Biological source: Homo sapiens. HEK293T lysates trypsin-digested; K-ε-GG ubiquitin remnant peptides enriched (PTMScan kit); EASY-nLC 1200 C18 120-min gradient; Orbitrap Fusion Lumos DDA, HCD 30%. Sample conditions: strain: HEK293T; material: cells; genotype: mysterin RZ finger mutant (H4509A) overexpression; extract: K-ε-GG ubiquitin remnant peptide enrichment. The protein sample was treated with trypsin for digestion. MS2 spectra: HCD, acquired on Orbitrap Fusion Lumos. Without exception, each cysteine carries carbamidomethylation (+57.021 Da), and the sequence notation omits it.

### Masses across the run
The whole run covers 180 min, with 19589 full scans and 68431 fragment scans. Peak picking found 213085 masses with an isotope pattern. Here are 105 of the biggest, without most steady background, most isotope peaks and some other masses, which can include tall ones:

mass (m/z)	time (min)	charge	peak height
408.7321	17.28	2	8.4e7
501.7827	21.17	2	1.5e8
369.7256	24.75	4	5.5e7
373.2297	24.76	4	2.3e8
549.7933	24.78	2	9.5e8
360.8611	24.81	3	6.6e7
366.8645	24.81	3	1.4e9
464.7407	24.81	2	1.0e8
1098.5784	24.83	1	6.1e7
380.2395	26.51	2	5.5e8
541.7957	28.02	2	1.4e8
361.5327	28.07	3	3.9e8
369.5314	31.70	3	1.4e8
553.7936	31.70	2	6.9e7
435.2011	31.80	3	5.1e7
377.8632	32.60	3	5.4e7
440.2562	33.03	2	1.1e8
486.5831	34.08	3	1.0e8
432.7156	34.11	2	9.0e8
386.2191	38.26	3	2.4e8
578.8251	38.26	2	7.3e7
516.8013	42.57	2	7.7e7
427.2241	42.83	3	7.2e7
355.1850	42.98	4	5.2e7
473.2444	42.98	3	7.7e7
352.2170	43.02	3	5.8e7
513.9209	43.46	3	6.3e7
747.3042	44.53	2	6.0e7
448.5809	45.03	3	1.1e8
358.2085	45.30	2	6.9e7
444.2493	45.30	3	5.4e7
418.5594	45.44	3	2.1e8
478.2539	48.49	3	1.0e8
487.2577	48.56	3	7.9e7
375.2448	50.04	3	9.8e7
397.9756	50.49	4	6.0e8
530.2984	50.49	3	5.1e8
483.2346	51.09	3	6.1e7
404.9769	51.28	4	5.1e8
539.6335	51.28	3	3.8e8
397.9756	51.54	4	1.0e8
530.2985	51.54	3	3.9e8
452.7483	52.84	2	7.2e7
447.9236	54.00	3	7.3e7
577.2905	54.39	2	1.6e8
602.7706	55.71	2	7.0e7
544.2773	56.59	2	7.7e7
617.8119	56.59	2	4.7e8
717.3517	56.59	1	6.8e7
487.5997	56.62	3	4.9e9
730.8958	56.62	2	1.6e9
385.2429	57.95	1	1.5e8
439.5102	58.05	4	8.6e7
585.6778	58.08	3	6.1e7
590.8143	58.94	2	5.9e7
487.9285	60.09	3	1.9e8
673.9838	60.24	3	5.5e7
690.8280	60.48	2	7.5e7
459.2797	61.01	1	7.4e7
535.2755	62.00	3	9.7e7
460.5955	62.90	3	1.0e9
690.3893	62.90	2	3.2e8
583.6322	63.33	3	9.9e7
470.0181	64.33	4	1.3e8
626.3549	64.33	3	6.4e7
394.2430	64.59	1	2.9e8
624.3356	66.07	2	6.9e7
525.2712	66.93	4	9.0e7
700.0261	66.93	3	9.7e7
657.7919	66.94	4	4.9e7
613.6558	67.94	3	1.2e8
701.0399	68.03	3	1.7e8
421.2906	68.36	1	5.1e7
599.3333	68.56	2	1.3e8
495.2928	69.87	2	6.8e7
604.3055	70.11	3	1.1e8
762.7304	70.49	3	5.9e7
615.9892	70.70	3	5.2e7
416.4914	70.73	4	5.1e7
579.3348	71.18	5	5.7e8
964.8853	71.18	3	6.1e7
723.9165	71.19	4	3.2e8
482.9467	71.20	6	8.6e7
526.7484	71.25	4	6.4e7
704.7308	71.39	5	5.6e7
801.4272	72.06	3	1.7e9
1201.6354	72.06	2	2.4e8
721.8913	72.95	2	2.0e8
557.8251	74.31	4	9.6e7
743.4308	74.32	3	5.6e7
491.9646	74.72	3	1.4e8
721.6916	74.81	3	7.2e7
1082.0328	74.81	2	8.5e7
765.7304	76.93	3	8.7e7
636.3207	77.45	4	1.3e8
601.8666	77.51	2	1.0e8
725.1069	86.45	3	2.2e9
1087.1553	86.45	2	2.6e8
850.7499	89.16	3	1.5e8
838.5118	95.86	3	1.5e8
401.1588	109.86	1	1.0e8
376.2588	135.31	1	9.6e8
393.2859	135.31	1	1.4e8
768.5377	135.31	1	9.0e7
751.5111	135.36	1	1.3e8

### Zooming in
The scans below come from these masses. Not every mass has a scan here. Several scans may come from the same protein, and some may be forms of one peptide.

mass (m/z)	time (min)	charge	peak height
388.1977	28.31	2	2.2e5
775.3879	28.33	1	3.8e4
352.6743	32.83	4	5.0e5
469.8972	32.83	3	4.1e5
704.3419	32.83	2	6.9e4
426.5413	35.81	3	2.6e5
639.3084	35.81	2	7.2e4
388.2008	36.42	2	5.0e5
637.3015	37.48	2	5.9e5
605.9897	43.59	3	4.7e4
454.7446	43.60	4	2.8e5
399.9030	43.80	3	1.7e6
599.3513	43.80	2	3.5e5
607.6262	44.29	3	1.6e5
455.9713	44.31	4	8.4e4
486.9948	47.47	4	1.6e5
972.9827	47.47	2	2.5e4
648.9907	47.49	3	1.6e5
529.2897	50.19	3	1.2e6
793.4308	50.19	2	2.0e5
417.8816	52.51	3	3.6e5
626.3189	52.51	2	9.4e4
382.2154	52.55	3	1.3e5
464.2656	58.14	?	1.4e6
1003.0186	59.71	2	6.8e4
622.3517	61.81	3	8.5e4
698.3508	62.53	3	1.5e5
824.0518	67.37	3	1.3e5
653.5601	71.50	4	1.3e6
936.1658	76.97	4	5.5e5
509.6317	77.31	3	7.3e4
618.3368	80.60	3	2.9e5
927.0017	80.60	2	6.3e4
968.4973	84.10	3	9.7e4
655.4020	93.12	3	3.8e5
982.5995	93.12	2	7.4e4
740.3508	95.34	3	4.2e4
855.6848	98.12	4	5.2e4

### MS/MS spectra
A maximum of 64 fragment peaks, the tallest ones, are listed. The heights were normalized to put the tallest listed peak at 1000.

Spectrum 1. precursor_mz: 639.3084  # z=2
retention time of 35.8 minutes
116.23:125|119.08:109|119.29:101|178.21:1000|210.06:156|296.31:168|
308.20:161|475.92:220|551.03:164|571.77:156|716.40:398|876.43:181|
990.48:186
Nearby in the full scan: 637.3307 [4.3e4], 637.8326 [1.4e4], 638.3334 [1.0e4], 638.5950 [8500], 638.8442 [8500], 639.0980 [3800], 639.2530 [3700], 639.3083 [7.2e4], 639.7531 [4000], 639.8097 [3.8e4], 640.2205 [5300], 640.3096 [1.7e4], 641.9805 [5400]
Best match: ISSNCPK(gg)AMR
Match confidence: 90%
Fragment assignments: 716.40 y5 | 876.43 y6 | 990.48 y7

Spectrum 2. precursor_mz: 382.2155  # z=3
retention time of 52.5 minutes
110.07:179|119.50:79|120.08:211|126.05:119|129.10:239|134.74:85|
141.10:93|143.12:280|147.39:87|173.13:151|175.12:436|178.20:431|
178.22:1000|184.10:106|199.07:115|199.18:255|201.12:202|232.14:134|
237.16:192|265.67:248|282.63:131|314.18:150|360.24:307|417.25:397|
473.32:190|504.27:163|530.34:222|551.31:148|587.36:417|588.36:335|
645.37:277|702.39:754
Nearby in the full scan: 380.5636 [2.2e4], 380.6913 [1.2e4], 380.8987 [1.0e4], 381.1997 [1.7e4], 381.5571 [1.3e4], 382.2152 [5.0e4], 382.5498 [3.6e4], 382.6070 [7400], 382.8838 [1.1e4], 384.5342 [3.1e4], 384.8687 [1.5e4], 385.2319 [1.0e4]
Best match: ESLIDGIK(gg)R
Match confidence: 75%
Competing matches: ESILDGLK(gg)R (confidence 25%)
Fragment assignments for the first candidate: 175.12 y1 | 199.07 b2-H2O | 265.67 y3(2+) | 417.25 y2 | 530.34 y3 | 587.36 y4 | 702.39 y5

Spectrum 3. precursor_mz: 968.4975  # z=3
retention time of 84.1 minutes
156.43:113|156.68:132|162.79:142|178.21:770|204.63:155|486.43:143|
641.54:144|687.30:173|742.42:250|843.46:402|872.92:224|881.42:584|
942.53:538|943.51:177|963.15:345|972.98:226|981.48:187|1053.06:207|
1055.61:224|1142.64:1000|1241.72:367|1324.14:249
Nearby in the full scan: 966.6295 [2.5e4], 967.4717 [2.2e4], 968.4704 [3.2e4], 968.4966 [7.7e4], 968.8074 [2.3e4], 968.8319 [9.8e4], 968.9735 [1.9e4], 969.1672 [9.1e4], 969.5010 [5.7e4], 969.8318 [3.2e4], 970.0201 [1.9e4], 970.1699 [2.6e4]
Best match: KQDEWIKFDDDK(gg)VSIVTPEDILR
Match confidence: 65%
Competing matches: KQDEWIK(gg)FDDDKVSIVTPEDILR (confidence 15%); K(gg)QDEWIKFDDDKVSIVTPEDILR (confidence 5%)
Fragment assignments for the first candidate: 687.30 b5 | 742.42 y6 | 843.46 y7 | 872.92 b13-NH3(2+) | 881.42 b13(2+) | 942.53 y8 | 972.98 b15-NH3(2+) | 981.48 b15(2+) | 1055.61 y9 | 1142.64 y10 | 1241.72 y11

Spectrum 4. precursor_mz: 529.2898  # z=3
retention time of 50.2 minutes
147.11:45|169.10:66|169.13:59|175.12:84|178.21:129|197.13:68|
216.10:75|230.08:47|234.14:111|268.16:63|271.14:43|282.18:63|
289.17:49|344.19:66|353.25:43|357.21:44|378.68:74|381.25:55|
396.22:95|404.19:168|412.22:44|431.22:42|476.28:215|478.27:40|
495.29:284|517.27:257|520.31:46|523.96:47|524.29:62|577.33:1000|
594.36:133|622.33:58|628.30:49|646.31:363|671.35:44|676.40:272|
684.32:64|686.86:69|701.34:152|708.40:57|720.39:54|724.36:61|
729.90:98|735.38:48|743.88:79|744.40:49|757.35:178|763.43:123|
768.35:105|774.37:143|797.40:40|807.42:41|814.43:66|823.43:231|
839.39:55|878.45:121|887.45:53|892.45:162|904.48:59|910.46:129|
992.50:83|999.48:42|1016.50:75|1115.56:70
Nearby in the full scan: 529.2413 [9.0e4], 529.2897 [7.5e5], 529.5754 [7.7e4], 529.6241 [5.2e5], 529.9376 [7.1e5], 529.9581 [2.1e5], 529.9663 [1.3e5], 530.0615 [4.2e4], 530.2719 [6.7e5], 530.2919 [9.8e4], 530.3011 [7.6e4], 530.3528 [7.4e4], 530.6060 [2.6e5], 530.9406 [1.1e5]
Best match: VPAINVNDSVTK(gg)SK
Match confidence: 98%
Fragment assignments: 147.11 y1 | 169.10 PA internal | 169.13 a2 | 197.13 b2 | 230.08 ND internal | 234.14 y2 | 268.16 b3 | 282.18 PAI internal | 289.17 y4(2+) | 344.19 TK(gg) internal | 353.25 a4 | 381.25 b4 | 396.22 PAIN internal | 431.22 y7-NH3(2+) | 476.28 y3 | 478.27 b5-NH3 | 495.29 b5 | 577.33 y4 | 594.36 b6 | 676.40 y5 | 686.86 y12-NH3(2+) | 708.40 b7 | 735.38 y13-NH3(2+) | 763.43 y6 | 823.43 b8 | 878.45 y7 | 892.45 b9-H2O | 910.46 b9 | 992.50 y8
Looks chimeric with: TNEKVELQELNDR/3 at m/z 529.94, with 175.12 y1 | 216.10 b2 | 404.19 y3 | 517.27 y4 | 646.31 y5 | 701.34 b6 | 774.37 y6 | 814.43 b7 | 887.45 y7 | 1016.50 y8 | 1115.56 y9

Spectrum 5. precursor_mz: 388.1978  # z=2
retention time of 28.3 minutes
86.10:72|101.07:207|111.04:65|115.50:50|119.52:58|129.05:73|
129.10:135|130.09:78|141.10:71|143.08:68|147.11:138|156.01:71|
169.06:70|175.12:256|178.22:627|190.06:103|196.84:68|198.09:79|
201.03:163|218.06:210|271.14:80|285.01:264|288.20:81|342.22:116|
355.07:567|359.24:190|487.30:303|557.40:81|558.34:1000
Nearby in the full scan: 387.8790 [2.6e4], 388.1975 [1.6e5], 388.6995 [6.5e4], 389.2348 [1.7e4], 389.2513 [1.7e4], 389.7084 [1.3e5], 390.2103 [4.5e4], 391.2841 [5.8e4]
Best match: GCAQALR
Match confidence: 99%
Fragment assignments: 86.10 imm L/I | 101.07 imm Q | 175.12 y1 | 190.06 a2 | 218.06 b2 | 271.14 AQA internal | 288.20 y2 | 342.22 y3-NH3 | 359.24 y3 | 487.30 y4 | 558.34 y5

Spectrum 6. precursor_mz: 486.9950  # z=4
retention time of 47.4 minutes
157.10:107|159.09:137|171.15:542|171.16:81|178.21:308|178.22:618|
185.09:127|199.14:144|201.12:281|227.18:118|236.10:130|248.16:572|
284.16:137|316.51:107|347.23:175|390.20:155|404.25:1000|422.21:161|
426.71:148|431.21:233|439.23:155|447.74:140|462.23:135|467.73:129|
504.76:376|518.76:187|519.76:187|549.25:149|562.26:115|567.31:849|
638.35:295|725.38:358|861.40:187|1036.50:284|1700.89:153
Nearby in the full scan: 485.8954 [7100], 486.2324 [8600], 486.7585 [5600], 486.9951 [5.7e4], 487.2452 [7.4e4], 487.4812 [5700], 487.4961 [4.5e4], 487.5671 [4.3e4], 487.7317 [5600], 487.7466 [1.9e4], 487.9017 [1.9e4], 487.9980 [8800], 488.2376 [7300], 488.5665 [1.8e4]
Best match: GVHQK(gg)EGWPSSAYGVTK
Match confidence: 99%
Fragment assignments: 157.10 b2 | 159.09 imm W | 185.09 PS internal | 201.12 VT internal | 248.16 y2 | 284.16 y5(2+) | 347.23 y3 | 404.25 y4 | 422.21 b4 | 518.76 b8(2+) | 567.31 y5 | 638.35 y6 | 725.38 y7 | 1036.50 b8

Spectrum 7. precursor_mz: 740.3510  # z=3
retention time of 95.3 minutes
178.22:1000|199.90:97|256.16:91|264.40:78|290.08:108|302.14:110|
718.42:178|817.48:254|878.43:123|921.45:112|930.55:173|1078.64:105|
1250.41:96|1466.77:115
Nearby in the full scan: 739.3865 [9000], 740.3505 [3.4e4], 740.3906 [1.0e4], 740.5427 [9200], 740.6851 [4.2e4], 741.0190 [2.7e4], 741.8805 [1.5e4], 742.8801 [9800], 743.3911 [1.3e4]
Best match: SDVYCEVCEFLVK(gg)EVTK
Match confidence: 85%
Fragment assignments: 302.14 b3 | 718.42 y5 | 817.48 y6 | 930.55 y7

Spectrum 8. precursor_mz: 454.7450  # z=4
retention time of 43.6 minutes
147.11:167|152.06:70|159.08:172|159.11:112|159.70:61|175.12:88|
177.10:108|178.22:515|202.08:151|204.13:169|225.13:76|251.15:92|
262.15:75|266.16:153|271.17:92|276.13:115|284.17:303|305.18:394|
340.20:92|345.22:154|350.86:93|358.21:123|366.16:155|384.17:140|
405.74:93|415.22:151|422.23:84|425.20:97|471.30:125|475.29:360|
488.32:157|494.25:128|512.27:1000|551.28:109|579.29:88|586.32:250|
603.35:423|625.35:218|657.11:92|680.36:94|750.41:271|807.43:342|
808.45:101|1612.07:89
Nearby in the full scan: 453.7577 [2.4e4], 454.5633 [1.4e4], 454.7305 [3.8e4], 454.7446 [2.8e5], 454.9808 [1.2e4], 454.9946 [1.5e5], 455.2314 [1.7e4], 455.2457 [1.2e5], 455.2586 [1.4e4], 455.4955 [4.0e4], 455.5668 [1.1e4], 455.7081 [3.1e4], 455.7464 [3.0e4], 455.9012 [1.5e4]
Best match: KAASLK(gg)SNYNLPMHK
Match confidence: 99%
Fragment assignments: 147.11 y1 | 266.16 y2-H2O | 271.17 b3 | 284.17 y2 | 340.20 b4-H2O | 358.21 b4 | 366.16 PMH internal | 415.22 y3 | 471.30 b5 | 494.25 y4-H2O | 512.27 y4 | 625.35 y5

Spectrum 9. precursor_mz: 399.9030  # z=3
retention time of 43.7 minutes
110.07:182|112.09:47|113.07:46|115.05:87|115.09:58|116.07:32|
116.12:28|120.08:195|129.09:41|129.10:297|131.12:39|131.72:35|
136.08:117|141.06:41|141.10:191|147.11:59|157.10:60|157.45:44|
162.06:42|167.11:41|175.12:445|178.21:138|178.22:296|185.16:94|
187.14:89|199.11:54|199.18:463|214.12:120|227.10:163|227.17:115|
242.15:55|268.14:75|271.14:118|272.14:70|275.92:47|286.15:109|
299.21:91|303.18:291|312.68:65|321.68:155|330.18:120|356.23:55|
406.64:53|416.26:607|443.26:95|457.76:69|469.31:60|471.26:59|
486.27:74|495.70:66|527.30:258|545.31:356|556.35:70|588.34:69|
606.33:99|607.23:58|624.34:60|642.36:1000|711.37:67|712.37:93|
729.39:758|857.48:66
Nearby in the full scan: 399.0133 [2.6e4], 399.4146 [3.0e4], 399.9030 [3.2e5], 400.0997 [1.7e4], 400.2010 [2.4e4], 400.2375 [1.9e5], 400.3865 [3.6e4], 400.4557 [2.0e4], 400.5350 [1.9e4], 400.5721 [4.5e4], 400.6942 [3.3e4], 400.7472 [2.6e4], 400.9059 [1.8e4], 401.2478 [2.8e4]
Best match: ILK(gg)SPEIQR
Match confidence: 99%
Fragment assignments: 112.09 imm R-NH3 | 175.12 y1 | 199.11 PE-CO internal | 199.18 a2 | 227.10 PE internal | 227.17 b2 | 242.15 IQ internal | 286.15 y2-NH3 | 303.18 y2 | 312.68 y5-H2O(2+) | 321.68 y5(2+) | 330.18 K(gg)S internal | 356.23 LK(gg) internal | 416.26 y3 | 443.26 LK(gg)S internal | 469.31 b3 | 486.27 y7(2+) | 527.30 y4-H2O | 545.31 y4 | 556.35 b4 | 624.34 y5-H2O | 642.36 y5 | 711.37 y6-H2O | 712.37 y6-NH3 | 729.39 y6

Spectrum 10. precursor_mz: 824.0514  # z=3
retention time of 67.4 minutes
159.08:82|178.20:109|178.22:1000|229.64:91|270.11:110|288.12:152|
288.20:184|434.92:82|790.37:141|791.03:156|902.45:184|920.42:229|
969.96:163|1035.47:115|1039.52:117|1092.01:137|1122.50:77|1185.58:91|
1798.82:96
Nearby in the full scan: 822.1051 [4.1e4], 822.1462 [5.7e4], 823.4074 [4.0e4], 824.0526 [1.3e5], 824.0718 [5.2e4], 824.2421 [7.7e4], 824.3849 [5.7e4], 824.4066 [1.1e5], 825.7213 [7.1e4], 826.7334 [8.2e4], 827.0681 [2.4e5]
Best match: ASEIMVDDEELAQHPATTEDIR
Match confidence: 90%
Fragment assignments: 159.08 b2 | 270.11 b3-H2O | 288.12 b3 | 288.20 y2 | 902.45 y8 | 920.42 y16(2+) | 969.96 b18(2+) | 1035.47 y18(2+) | 1039.52 y9 | 1092.01 y19(2+)

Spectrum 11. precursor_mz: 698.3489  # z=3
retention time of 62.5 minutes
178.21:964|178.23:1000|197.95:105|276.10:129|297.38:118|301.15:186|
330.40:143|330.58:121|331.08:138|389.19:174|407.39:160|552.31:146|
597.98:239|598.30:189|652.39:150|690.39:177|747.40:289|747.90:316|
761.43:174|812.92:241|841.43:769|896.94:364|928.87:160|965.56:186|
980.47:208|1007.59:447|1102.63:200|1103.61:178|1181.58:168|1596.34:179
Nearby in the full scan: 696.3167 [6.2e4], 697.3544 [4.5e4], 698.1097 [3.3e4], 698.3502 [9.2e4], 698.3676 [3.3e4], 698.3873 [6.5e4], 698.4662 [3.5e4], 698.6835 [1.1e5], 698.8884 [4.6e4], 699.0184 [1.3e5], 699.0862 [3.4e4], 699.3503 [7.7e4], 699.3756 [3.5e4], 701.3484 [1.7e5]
Best match: (pyro)-QTAQGMDYLHAK(gg)NIIHR
Match confidence: 90%
Fragment assignments: 301.15 TAQ internal | 652.39 y5 | 747.40 y11(2+) | 747.90 y11(2+) iso1 | 812.92 y12(2+) | 841.43 y13(2+) | 896.94 y14-NH3(2+) | 965.56 y7 | 1102.63 y8

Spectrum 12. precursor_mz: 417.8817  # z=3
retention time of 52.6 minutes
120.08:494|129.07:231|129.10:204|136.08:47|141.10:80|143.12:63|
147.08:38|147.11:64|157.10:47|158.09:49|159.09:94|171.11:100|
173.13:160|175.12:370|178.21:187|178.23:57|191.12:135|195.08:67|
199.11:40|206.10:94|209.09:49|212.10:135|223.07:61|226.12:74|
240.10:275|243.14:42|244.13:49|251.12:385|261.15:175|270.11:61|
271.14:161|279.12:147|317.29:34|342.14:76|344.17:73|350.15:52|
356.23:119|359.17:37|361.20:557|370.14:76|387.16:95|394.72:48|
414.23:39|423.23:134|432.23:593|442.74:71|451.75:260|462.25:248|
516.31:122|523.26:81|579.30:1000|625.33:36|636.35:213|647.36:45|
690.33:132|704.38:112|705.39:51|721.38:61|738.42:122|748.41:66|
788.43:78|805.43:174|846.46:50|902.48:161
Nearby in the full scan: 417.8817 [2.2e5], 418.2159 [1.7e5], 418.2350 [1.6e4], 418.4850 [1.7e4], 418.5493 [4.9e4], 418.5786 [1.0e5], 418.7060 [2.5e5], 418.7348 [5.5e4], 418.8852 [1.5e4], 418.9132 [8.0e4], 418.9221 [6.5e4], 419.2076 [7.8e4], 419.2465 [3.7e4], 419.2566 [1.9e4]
Best match: MFAPTK(gg)TWR
Match confidence: 99%
Fragment assignments: 120.08 imm F | 158.09 y1-NH3 | 159.09 imm W | 175.12 y1 | 251.12 a2 | 279.12 b2 | 344.17 y2-NH3 | 350.15 b3 | 361.20 y2 | 442.74 y6-H2O(2+) | 451.75 y6(2+) | 462.25 y3 | 704.38 y4 | 805.43 y5 | 902.48 y6

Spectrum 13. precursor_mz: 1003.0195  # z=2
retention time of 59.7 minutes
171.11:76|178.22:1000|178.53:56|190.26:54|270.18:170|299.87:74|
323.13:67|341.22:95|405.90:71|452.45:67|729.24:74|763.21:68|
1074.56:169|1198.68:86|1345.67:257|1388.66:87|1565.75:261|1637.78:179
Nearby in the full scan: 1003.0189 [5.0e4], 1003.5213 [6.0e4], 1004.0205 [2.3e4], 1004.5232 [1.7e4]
Best match: VAVVAGYGDVGK(gg)GCAQALR
Match confidence: 90%
Fragment assignments: 171.11 b2 | 270.18 b3 | 341.22 AVVA internal | 1345.67 y12 | 1565.75 y14

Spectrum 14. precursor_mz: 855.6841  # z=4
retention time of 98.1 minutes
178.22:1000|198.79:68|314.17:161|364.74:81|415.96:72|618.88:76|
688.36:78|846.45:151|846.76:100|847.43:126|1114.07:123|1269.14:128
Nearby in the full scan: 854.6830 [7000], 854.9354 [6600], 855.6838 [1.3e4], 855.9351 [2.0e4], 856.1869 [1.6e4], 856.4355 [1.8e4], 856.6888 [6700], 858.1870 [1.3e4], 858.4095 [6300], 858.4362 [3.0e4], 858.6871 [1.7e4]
Best match: VDVVLNDGAPNVGASWVHDAYSQAHLTLMALR
Match confidence: 60%
Fragment assignments: 314.17 b3 | 1114.07 y20(2+) | 1269.14 y23(2+)

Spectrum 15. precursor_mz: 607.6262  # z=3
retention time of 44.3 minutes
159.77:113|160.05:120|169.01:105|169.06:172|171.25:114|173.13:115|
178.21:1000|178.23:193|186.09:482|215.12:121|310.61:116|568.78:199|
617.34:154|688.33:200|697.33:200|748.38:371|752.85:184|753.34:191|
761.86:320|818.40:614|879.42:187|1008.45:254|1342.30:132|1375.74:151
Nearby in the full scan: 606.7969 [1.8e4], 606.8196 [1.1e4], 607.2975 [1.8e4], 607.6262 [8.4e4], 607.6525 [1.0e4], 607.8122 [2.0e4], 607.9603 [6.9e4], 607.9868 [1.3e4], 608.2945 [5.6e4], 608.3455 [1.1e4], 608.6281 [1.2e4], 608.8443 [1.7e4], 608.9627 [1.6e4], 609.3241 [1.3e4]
Best match: GQIEEQKEMMEK(gg)AR
Match confidence: 99%
Fragment assignments: 169.06 b2-NH3 | 186.09 b2 | 568.78 y8(2+) | 617.34 y4 | 688.33 y10-H2O(2+) | 697.33 y10(2+) | 748.38 y5 | 752.85 y11-H2O(2+) | 753.34 y11-NH3(2+) | 761.86 y11(2+) | 818.40 y12(2+) | 879.42 y6 | 1008.45 y7

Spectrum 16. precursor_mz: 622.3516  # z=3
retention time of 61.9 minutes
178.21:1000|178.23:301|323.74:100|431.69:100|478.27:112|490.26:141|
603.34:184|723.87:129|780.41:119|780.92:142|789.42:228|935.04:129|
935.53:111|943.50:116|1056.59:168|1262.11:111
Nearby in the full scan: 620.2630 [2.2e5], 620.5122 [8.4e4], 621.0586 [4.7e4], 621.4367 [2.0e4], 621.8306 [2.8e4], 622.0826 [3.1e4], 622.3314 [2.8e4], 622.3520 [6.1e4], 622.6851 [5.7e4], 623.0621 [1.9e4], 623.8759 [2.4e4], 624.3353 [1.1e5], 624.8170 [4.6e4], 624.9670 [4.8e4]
Best match: LKNPK(gg)NPGLWLESVR
Match confidence: 45%
Competing matches: LK(gg)NPKNPGLWLESVR (confidence 40%)
Fragment assignments for the first candidate: 490.26 y4 | 603.34 y5 | 789.42 y6 | 1056.59 y9

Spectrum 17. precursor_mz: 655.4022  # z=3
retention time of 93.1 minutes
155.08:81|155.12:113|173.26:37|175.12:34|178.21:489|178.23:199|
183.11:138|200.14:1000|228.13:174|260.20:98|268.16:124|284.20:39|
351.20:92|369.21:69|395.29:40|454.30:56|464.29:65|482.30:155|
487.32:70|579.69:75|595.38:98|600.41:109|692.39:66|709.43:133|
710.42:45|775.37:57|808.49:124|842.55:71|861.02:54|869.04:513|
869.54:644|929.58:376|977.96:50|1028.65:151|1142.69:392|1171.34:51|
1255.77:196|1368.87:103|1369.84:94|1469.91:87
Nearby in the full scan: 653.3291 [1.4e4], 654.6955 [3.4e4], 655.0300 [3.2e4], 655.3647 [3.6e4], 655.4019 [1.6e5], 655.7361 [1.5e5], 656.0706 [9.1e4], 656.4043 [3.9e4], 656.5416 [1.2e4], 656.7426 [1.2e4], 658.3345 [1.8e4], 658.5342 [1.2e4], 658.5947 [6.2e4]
Best match: NIPGITLLNVSK(gg)LNILK
Match confidence: 99%
Fragment assignments: 155.08 PG internal | 200.14 a2 | 228.13 b2 | 260.20 y2 | 268.16 IPG internal | 369.21 PGIT internal | 454.30 LNIL internal | 482.30 PGITL internal | 487.32 y4 | 579.69 y15(3+) | 595.38 PGITLL internal | 600.41 y5 | 692.39 b7-NH3 | 709.43 b7 | 842.55 y6 | 869.04 y15(2+) | 869.54 y15(2+) iso1 | 929.58 y7 | 1028.65 y8 | 1142.69 y9 | 1255.77 y10 | 1368.87 y11 | 1469.91 y12

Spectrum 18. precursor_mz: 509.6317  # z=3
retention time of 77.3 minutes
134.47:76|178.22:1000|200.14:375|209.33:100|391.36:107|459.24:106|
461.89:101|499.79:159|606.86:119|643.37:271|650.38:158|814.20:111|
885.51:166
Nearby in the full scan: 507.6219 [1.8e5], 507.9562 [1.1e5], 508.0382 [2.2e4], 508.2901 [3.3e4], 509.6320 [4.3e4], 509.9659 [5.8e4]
Best match: NLSTILK(gg)AIHFR
Match confidence: 99%
Fragment assignments: 200.14 a2 | 459.24 y3 | 499.79 y7(2+) | 606.86 y9(2+) | 643.37 y5 | 650.38 y10(2+) | 885.51 y6

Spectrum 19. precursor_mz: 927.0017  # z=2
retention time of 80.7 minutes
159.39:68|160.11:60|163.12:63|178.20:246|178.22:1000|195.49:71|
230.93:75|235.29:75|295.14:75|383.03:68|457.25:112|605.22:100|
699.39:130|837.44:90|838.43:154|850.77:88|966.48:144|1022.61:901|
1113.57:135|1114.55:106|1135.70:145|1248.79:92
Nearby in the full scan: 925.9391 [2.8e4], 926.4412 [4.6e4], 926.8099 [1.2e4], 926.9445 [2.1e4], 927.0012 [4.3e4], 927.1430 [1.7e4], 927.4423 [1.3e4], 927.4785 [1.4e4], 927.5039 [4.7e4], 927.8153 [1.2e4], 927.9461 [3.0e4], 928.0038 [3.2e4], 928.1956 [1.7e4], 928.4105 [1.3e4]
Best match: DVCTELLPLIK(gg)PQGR
Match confidence: 90%
Fragment assignments: 457.25 y4 | 605.22 b5 | 699.39 y5 | 1022.61 y8 | 1135.70 y9 | 1248.79 y10

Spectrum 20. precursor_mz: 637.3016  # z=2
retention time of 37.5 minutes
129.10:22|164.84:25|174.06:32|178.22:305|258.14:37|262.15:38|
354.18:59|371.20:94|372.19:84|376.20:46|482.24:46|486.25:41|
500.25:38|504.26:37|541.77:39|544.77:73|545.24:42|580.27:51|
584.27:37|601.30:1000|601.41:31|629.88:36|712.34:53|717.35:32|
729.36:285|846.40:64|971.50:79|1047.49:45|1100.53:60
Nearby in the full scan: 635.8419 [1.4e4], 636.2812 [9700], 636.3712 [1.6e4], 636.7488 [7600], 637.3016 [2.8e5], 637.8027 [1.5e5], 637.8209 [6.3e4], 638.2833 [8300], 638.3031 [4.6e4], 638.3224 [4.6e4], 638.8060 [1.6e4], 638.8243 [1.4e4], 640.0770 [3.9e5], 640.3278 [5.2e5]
Best match: (ac)-MEK(gg)QPQNSR
Match confidence: 99%
Fragment assignments: 174.06 b1 | 262.15 y2 | 354.18 QPQ internal | 371.20 K(gg)Q internal | 372.19 EK(gg) internal | 376.20 y3 | 486.25 y7(2+) | 504.26 y4 | 541.77 y8-H2O(2+) | 545.24 b3 | 584.27 y5-NH3 | 601.30 y5 | 712.34 y6-NH3 | 729.36 y6 | 971.50 y7 | 1100.53 y8

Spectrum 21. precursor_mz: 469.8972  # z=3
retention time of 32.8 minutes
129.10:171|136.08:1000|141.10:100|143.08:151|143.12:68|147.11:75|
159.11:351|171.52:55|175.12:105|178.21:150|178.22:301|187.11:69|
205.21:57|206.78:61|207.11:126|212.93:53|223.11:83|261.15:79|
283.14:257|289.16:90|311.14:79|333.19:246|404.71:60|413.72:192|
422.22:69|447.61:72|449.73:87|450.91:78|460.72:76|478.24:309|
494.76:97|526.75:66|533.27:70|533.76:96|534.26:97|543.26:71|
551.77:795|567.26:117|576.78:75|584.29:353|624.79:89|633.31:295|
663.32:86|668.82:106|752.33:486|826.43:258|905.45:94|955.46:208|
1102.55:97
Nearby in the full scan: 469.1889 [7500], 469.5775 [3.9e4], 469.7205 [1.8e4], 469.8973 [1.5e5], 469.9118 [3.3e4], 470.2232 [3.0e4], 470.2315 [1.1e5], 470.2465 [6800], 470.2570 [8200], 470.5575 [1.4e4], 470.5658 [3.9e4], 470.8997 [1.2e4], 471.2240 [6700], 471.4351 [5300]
Best match: AAYFEK(gg)NHGTR
Match confidence: 99%
Fragment assignments: 136.08 imm Y | 143.08 b2 | 175.12 y1 | 283.14 YF-CO internal | 311.14 YF internal | 333.19 y3 | 404.71 y6-H2O(2+) | 413.72 y6(2+) | 460.72 b7-H2O(2+) | 478.24 y7(2+) | 543.26 y8-NH3(2+) | 551.77 y8(2+) | 567.26 y5-NH3 | 584.29 y5 | 624.79 y9-NH3(2+) | 633.31 y9(2+) | 668.82 y10(2+) | 826.43 y6 | 955.46 y7 | 1102.55 y8

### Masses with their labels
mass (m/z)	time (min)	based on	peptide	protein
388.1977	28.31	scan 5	GCAQALR	AHCY
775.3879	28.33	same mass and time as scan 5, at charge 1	GCAQALR	AHCY
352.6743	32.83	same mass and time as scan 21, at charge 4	AAYFEK(gg)NHGTR	PRPF6
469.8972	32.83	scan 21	AAYFEK(gg)NHGTR	PRPF6
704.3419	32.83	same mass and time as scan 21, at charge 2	AAYFEK(gg)NHGTR	PRPF6
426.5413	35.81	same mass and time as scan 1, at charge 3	ISSNCPK(gg)AMR	ARAF
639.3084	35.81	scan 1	ISSNCPK(gg)AMR	ARAF
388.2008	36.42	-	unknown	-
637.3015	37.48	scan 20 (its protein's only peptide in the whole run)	(ac)-MEK(gg)QPQNSR	POMK (rests on one peptide)
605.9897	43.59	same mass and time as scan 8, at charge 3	KAASLK(gg)SNYNLPMHK	RPL4
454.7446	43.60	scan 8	KAASLK(gg)SNYNLPMHK	RPL4
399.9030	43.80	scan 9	ILK(gg)SPEIQR	RPL4
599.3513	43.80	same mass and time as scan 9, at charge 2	ILK(gg)SPEIQR	RPL4
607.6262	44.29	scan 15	GQIEEQKEMMEK(gg)AR	PRPF6
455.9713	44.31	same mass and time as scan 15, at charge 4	GQIEEQKEMMEK(gg)AR	PRPF6
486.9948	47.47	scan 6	GVHQK(gg)EGWPSSAYGVTK	CBR1
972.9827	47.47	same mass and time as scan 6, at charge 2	GVHQK(gg)EGWPSSAYGVTK	CBR1
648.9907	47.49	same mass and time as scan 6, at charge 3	GVHQK(gg)EGWPSSAYGVTK	CBR1
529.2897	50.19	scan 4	VPAINVNDSVTK(gg)SK	AHCY
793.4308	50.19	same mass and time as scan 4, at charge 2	VPAINVNDSVTK(gg)SK	AHCY
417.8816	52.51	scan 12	MFAPTK(gg)TWR	RPL4
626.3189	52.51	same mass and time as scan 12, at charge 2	MFAPTK(gg)TWR	RPL4
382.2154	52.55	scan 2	ESLIDGIK(gg)R (I or L uncertain)	AHCY (or a close relative)
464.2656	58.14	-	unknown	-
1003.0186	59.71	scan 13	VAVVAGYGDVGK(gg)GCAQALR	AHCY
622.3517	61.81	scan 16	LKNPK(gg)NPGLWLESVR (site uncertain)	PRPF6
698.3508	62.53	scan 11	(pyro)-QTAQGMDYLHAK(gg)NIIHR	ARAF (or a close relative)
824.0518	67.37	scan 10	ASEIMVDDEELAQHPATTEDIR	FTSJ3
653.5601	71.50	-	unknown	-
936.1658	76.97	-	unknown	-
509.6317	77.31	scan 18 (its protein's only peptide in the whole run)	NLSTILK(gg)AIHFR	RAD1 (rests on one peptide)
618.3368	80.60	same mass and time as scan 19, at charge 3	DVCTELLPLIK(gg)PQGR	CBR1
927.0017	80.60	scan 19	DVCTELLPLIK(gg)PQGR	CBR1
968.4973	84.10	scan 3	KQDEWIKFDDDK(gg)VSIVTPEDILR (site uncertain)	USP14
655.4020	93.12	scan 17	NIPGITLLNVSK(gg)LNILK	RPL4
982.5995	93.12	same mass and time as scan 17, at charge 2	NIPGITLLNVSK(gg)LNILK	RPL4
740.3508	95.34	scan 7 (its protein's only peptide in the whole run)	SDVYCEVCEFLVK(gg)EVTK	PSAP (rests on one peptide)
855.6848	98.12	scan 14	VDVVLNDGAPNVGASWVHDAYSQAHLTLMALR (uncertain)	FTSJ3, if the peptide is right

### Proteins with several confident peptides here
- Scans 1 and 11: 2 peptides of Serine/threonine-protein kinase A-Raf (ARAF, P10398). These scans cover residues 412-428 and 534-543 of its 606 residues. 1 of the peptides could also come from a close relative.
- Scans 2, 4, 5 and 13: 4 peptides of Adenosylhomocysteinase (AHCY, P23526). These scans cover residues 175-188, 197-205 and 215-233 of its 432 residues. 1 of the peptides could also come from a close relative.
- Scans 6 and 19: 2 peptides of Carbonyl reductase [NADPH] 1 (CBR1, P16152). These scans cover residues 120-134 and 182-198 of its 277 residues.
- Scans 8, 9, 12 and 17: 4 peptides of Large ribosomal subunit protein uL4 (RPL4, P36578). These scans cover residues 101-109, 223-239, 269-283 and 292-300 of its 427 residues.
- Scans 15, 16 and 21: 3 peptides of Pre-mRNA-processing factor 6 (PRPF6, O94906). These scans cover residues 580-590, 716-729 and 771-785 of its 941 residues.